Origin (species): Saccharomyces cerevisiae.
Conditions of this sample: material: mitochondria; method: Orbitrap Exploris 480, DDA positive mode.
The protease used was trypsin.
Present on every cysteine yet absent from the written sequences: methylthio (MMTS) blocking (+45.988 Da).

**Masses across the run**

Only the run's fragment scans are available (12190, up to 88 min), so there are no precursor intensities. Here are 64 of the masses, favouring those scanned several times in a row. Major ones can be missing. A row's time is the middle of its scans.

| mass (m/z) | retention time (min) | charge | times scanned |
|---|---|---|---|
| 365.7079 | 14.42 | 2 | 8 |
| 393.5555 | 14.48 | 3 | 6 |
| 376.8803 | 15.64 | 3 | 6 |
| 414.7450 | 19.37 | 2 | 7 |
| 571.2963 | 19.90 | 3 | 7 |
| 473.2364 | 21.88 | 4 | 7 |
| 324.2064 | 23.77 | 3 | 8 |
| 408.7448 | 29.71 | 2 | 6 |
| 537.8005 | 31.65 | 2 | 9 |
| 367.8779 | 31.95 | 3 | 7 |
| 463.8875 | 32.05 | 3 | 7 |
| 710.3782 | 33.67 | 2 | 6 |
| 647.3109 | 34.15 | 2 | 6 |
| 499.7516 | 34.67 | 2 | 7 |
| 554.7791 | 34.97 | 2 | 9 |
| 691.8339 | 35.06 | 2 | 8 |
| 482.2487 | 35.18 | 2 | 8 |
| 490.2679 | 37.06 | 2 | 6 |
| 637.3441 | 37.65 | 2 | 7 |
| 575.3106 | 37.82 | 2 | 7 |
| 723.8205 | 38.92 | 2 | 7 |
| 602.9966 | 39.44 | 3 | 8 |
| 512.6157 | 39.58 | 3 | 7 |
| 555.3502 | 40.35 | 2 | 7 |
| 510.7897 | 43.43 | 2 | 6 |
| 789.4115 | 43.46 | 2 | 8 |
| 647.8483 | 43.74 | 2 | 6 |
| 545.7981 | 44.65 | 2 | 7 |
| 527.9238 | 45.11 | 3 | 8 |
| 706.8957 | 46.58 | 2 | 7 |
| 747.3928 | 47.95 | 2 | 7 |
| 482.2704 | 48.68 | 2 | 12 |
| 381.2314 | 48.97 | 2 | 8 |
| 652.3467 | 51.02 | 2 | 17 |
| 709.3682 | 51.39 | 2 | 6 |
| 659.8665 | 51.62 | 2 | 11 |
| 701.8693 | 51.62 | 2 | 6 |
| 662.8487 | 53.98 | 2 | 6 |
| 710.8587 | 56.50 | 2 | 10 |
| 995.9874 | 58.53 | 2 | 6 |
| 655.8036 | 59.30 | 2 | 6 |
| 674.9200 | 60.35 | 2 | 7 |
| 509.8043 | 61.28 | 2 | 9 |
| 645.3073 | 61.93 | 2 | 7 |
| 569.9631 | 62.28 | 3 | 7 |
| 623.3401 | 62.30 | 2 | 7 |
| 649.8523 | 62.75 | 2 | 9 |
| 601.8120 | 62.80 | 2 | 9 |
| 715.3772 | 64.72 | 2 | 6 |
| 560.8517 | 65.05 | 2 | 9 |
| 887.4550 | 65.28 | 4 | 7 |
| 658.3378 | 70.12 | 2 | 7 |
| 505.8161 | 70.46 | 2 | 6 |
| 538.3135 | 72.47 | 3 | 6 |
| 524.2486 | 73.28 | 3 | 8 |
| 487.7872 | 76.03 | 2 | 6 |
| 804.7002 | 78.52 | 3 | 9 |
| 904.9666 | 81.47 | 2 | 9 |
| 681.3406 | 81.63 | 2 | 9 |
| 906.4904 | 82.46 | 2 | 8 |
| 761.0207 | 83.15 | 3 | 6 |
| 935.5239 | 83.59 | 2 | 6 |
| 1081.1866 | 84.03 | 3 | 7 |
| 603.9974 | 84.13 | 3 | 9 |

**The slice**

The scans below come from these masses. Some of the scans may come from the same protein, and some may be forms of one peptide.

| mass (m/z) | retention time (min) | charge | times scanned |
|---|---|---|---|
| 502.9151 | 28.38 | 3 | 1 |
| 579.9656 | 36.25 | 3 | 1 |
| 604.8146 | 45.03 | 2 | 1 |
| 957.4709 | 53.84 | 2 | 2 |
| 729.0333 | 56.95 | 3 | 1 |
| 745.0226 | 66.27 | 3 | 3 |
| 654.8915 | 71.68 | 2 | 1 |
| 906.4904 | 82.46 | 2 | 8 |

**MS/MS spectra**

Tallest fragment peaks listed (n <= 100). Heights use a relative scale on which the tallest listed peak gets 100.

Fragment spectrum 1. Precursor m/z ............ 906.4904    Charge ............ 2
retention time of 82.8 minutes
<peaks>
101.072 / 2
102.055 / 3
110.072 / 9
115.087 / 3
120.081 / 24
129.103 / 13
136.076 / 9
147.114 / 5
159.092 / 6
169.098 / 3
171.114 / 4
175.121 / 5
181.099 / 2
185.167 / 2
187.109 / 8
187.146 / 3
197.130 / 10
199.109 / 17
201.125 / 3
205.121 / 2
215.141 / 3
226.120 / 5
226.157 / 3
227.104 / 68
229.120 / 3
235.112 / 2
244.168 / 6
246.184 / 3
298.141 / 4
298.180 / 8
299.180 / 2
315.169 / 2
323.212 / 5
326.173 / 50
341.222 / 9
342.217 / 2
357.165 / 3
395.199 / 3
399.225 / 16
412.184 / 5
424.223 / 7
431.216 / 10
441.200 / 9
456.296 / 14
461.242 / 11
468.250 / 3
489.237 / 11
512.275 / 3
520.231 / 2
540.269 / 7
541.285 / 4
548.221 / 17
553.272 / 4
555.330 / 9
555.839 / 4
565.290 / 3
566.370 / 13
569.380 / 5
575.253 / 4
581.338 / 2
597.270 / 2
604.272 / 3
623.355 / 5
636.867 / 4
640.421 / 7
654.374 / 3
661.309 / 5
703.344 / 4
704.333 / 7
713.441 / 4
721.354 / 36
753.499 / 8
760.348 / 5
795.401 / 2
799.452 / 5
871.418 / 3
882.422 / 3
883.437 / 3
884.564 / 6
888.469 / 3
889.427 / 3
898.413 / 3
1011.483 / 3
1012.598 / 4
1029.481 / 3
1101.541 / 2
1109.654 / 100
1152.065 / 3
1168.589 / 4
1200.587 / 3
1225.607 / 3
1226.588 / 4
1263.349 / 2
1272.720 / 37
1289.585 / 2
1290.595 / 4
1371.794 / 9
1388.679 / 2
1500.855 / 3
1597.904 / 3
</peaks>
Top hit: DVPEVYPQMLALPIAR (0.99)
From: Lon protease homolog, mitochondrial (PIM1, P36775)
Peak annotations: 101.072 imm(Q) | 102.055 imm(E) | 136.076 imm(Y) | 175.121 y1 | 187.109 a2 | 326.173 int VPE | 342.217 y3-NH3 | 441.200 b4 | 456.296 y4 | 489.237 int PEVY | 512.275 a5 | 540.269 b5 | 541.285 int PQMLA | 555.330 y10(2+) | 569.380 y5 | 636.867 y11(2+) | 640.421 y6 | 703.344 b6 | 753.499 y7 | 799.452 y14(2+) | 1012.598 y9 | 1109.654 y10 | 1225.607 b11-H2O | 1226.588 b11-NH3 | 1272.720 y11 | 1371.794 y12 | 1500.855 y13 | 1597.904 y14

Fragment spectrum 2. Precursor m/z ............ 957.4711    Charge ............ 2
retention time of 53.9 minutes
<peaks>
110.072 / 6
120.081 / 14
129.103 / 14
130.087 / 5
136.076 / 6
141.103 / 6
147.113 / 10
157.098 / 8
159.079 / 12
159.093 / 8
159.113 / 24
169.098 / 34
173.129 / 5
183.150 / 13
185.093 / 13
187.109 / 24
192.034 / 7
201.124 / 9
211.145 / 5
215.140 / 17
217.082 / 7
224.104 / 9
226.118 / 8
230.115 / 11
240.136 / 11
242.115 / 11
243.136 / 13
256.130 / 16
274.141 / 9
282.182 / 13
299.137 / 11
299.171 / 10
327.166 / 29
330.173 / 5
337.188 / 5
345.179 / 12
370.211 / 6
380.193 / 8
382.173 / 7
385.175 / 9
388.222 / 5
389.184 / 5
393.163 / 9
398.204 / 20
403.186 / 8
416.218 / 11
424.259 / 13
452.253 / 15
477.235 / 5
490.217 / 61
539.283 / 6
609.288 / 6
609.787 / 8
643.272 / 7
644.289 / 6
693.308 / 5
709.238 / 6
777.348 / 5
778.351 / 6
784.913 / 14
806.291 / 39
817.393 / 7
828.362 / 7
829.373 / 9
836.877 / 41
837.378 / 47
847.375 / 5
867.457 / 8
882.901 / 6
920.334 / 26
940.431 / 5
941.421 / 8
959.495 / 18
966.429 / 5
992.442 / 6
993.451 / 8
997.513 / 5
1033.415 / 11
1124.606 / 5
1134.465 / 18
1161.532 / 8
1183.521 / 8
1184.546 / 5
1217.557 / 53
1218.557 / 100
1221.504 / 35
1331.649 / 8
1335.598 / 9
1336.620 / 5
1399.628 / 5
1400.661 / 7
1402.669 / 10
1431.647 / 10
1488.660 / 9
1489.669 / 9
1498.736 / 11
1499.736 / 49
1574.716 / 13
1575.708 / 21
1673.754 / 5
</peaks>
Top hit: SVSAAPAIPQYSVSDYMK (0.99)
From: Mitochondrial phosphate carrier protein (MIR1, P23641)
Peak annotations: 129.103 y1-H2O | 130.087 y1-NH3 | 136.076 imm(Y) | 147.113 y1 | 159.113 a2 | 169.098 b2-H2O | 187.109 b2 | 230.115 int SAA | 240.136 int AAP | 256.130 b3-H2O | 274.141 b3 | 282.182 int PAI | 327.166 b4-H2O | 345.179 b4 | 388.222 a5 | 389.184 int PQY | 398.204 b5-H2O | 416.218 b5 | 609.288 y10(2+) | 609.787 y10(2+) isotope | 643.272 y5 | 829.373 y7 | 992.442 y8 | 1217.557 y10 | 1498.736 y13

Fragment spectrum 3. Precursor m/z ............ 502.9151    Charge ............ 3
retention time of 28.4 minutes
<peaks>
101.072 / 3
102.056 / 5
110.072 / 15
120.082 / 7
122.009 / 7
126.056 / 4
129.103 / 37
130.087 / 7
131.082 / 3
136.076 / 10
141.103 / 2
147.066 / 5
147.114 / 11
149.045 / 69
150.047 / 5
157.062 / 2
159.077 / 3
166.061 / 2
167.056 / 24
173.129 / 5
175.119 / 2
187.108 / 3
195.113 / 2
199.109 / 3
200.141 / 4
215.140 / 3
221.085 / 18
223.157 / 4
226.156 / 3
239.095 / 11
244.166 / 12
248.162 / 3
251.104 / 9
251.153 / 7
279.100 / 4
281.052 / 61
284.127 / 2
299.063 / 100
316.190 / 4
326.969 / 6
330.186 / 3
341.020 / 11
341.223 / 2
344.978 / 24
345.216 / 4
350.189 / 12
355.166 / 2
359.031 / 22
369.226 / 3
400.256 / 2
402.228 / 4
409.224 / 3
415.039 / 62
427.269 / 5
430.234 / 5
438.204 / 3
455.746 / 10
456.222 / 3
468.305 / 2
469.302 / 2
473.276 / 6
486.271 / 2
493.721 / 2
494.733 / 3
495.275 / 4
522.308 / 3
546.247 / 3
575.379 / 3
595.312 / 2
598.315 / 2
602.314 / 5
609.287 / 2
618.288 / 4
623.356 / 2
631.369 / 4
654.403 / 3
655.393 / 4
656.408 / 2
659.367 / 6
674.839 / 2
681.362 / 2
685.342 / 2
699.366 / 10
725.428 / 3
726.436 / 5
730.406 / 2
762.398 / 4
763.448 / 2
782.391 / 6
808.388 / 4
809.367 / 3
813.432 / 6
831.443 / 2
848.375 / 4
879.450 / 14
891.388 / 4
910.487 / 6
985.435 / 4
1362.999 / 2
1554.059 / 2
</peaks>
Top hit: ASIHLHCPEGATPK (0.90)
From: Lon protease homolog, mitochondrial (PIM1, P36775)
Peak annotations: 102.056 imm(E) | 110.072 imm(H) | 129.103 y1-H2O | 130.087 y1-NH3 | 131.082 a2 | 147.114 y1 | 159.077 b2 | 226.156 y2-H2O | 244.166 y2 | 330.186 b6(2+) | 345.216 y3 | 350.189 y7(2+) | 409.224 b4 | 473.276 y5 | 522.308 b5 | 546.247 b10(2+) | 602.314 y6 | 609.287 y11-H2O(2+) | 618.288 y11(2+) | 631.369 a6 | 659.367 b6 | 674.839 y12(2+) | 681.362 y7-H2O | 699.366 y7 | 848.375 y8 | 985.435 y9

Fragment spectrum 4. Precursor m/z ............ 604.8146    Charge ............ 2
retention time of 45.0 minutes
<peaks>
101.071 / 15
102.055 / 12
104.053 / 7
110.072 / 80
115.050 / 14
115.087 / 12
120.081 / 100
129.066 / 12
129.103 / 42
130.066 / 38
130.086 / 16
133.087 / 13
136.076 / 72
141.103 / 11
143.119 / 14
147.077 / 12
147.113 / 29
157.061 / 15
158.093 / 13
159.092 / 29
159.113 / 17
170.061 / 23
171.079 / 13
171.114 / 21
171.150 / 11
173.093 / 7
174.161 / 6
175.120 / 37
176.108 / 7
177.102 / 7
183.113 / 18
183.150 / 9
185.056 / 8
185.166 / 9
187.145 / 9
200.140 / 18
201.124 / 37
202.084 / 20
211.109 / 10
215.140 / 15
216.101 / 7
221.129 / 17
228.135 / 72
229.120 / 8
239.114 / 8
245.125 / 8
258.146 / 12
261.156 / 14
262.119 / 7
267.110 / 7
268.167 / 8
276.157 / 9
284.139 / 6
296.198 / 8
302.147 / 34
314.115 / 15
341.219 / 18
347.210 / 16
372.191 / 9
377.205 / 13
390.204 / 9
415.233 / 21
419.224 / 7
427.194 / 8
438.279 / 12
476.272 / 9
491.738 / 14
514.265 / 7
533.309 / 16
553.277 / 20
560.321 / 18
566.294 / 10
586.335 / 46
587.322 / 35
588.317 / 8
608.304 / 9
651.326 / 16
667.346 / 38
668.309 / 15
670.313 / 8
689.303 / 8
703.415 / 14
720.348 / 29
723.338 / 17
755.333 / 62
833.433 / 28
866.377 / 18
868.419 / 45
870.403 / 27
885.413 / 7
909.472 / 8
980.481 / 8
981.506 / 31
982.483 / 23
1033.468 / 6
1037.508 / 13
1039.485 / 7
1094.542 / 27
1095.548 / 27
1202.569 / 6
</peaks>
Top hit: INIPPPNDSNK (0.90); INLLSDYQSR (0.05)
From: Tyrosine-protein phosphatase 2 (PTP2, P29461)
Peak annotations under the best match: 129.103 y1-H2O | 130.086 y1-NH3 | 147.113 y1 | 200.140 a2 | 211.109 b2-NH3 | 228.135 b2 | 261.156 y2 | 341.219 b3 | 868.419 y8 | 981.506 y9 | 1095.548 y10

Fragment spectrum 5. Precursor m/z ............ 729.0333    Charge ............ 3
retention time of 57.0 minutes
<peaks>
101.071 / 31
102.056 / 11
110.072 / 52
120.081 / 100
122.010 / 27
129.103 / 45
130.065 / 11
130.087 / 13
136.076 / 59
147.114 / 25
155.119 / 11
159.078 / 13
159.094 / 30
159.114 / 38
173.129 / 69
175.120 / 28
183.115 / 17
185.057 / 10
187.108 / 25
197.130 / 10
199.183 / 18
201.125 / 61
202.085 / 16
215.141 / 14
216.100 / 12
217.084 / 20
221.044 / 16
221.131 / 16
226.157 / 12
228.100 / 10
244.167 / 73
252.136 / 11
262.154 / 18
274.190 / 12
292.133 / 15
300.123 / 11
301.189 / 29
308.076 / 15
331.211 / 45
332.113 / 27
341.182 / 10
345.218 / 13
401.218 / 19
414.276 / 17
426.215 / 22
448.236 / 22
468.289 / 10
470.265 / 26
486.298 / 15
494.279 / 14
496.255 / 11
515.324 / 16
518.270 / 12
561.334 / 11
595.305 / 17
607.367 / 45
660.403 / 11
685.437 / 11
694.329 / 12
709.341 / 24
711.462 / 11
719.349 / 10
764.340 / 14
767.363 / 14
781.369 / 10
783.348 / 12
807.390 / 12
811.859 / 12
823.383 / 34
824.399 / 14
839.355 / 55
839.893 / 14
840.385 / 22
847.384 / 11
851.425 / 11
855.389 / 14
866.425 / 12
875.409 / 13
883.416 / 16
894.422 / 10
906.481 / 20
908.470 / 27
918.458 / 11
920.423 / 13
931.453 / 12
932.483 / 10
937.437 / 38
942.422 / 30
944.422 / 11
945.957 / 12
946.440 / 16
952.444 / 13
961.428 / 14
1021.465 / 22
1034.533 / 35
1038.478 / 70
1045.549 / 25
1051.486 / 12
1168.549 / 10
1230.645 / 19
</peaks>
Top hit: VSLHGLPSDQLTNNNFWSR (0.99)
From: GPI transamidase component GAA1 (GAA1, P39012)
Peak annotations: 101.071 imm(Q) | 110.072 imm(H) | 120.081 imm(F) | 159.094 imm(W) | 159.114 a2 | 175.120 y1 | 187.108 b2 | 262.154 y2 | 300.123 int PSD | 448.236 y3 | 494.279 b5 | 595.305 y4 | 607.367 b6 | 709.341 y5 | 781.369 y13-NH3(2+) | 823.383 y6 | 866.425 y15-NH3(2+) | 906.481 b9 | 920.423 y7-NH3 | 937.437 y7 | 1021.465 y8-NH3 | 1034.533 b10 | 1038.478 y8 | 1230.645 b12-H2O

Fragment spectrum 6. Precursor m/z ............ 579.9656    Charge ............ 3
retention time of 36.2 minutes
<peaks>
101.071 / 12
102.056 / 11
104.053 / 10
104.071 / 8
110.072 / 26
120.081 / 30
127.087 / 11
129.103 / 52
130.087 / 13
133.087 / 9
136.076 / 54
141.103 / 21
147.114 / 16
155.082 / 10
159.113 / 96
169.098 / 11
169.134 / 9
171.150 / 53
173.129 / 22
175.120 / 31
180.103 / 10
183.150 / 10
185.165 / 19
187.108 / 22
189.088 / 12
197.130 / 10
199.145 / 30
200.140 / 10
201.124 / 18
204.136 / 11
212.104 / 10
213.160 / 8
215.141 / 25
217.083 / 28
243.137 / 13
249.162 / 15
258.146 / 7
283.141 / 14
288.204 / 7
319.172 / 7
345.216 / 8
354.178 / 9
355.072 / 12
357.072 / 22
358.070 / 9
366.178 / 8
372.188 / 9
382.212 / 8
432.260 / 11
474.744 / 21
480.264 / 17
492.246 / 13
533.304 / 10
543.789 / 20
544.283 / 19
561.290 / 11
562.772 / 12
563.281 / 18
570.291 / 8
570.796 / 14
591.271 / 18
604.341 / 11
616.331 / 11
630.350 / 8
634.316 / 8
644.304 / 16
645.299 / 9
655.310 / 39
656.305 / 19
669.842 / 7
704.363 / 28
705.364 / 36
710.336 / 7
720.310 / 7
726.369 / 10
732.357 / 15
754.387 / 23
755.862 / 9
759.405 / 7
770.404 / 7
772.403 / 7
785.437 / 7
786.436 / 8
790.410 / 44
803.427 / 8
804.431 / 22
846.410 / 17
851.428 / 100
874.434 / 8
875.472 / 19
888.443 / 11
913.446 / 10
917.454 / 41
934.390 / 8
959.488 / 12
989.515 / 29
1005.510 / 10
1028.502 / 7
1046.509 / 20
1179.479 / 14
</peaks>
Top hit: NLKDYVGPPVYTTDR (0.99)
From: Lon protease homolog, mitochondrial (PIM1, P36775)
Peak annotations: 136.076 imm(Y) | 175.120 y1 | 200.140 a2 | 474.744 y8(2+) | 492.246 y4 | 543.789 y10-H2O(2+) | 544.283 y10-NH3(2+) | 634.316 b5 | 655.310 y5 | 754.387 y6 | 772.403 b7-H2O | 790.410 b7 | 803.427 y14-H2O(2+) | 851.428 y7 | 1005.510 y9

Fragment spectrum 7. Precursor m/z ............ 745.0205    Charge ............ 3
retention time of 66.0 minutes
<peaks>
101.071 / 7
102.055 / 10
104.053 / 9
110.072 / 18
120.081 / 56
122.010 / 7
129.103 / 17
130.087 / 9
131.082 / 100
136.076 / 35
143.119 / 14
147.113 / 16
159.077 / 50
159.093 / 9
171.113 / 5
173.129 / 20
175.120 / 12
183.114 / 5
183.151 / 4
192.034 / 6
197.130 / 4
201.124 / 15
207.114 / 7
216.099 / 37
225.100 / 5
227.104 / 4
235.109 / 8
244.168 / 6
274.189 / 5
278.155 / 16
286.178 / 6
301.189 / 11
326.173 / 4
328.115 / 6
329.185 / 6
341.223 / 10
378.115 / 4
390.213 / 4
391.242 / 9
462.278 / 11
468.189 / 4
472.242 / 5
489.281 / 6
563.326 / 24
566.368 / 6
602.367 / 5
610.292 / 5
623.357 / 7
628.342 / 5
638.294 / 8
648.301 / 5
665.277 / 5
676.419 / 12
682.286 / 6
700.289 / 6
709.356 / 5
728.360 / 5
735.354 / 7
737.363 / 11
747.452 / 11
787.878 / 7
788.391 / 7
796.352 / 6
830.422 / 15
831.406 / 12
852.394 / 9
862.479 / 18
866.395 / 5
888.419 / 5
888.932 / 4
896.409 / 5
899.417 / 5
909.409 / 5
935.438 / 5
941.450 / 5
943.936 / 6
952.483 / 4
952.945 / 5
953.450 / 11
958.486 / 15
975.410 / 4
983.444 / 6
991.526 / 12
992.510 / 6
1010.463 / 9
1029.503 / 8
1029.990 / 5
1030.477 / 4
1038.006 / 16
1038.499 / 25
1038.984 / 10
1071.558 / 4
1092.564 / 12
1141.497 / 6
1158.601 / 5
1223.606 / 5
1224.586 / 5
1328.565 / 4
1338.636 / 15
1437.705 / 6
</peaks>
Top hit: SAGLENSHVDMTEDAITALMK (0.99)
From: Lon protease homolog, mitochondrial (PIM1, P36775)
Peak annotations: 102.055 imm(E) | 104.053 imm(M) | 110.072 imm(H) | 129.103 y1-H2O | 130.087 y1-NH3 | 131.082 a2 | 143.119 int GL-CO | 147.113 y1 | 159.077 b2 | 171.113 int GL | 216.099 b3 | 225.100 int SH | 278.155 y2 | 286.178 int AIT | 301.189 a4 | 329.185 b4 | 391.242 y3 | 462.278 y4 | 468.189 int ENSH | 563.326 y5 | 676.419 y6 | 747.452 y7 | 787.878 y14(2+) | 796.352 b8 | 831.406 y15(2+) | 862.479 y8 | 888.419 y16(2+) | 943.936 y17-H2O(2+) | 952.945 y17(2+) | 953.450 y17(2+) isotope | 991.526 y9 | 1010.463 b10 | 1029.503 y19-NH3(2+) | 1038.006 y19(2+) | 1038.499 y19(2+) isotope | 1092.564 y10 | 1141.497 b11 | 1223.606 y11 | 1338.636 y12 | 1437.705 y13

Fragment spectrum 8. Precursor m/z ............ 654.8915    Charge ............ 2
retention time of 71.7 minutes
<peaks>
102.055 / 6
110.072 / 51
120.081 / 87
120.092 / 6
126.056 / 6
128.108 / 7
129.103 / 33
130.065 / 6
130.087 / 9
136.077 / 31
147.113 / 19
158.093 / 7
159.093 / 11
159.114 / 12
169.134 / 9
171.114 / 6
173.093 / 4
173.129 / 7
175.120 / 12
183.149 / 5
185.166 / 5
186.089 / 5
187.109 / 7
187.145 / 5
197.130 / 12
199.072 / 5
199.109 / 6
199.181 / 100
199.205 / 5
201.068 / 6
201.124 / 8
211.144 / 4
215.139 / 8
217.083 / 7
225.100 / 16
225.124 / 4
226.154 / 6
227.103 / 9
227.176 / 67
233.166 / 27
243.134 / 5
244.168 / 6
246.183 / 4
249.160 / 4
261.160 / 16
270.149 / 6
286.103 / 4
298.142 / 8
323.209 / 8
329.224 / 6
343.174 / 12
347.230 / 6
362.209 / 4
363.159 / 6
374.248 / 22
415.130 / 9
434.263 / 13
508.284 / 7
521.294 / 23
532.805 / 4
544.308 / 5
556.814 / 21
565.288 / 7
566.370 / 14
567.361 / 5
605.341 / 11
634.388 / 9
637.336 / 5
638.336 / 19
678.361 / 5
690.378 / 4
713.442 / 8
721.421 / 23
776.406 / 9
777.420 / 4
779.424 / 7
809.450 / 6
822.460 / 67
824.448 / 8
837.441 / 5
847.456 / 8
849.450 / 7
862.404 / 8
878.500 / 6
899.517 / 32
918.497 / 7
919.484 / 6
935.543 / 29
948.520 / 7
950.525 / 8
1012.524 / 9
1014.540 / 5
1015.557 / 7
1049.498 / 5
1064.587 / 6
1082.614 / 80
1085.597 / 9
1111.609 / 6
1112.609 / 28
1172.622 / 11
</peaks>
Top hit: IIFLTSISSSLK (0.99)
From: Alpha-1,3/1,6-mannosyltransferase ALG2 (ALG2, P43636)
Peak annotations: 120.081 imm(F) | 129.103 y1-H2O | 130.087 y1-NH3 | 147.113 y1 | 173.129 int SI-CO | 187.145 int LT-CO | 197.130 int LT-H2O | 199.181 a2 | 201.124 int SI | 215.139 int LT | 227.176 b2 | 233.166 int IF-CO | 261.160 int IF | 329.224 y3-H2O | 347.230 y3 | 362.209 int FLT | 374.248 b3 | 434.263 y4 | 521.294 y5 | 532.805 y10-H2O(2+) | 822.460 y8 | 935.543 y9 | 1082.614 y10

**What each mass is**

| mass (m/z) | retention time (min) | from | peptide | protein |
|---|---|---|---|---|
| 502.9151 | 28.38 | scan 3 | ASIHLHCPEGATPK | PIM1 |
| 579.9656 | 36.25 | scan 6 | NLKDYVGPPVYTTDR | PIM1 |
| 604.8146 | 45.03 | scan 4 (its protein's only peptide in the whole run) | INIPPPNDSNK | PTP2 (rests on one peptide) |
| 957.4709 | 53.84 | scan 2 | SVSAAPAIPQYSVSDYMK | MIR1 |
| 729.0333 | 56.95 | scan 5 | VSLHGLPSDQLTNNNFWSR | GAA1 |
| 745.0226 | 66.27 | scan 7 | SAGLENSHVDMTEDAITALMK | PIM1 |
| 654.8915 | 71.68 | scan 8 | IIFLTSISSSLK | ALG2 |
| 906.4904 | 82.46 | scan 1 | DVPEVYPQMLALPIAR | PIM1 |

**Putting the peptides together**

- Scans 1, 3, 6 and 7: 4 peptides of Lon protease homolog, mitochondrial (PIM1, P36775). These scans cover residues 174-189, 791-811, 905-919 and 998-1011 of its 1133 residues.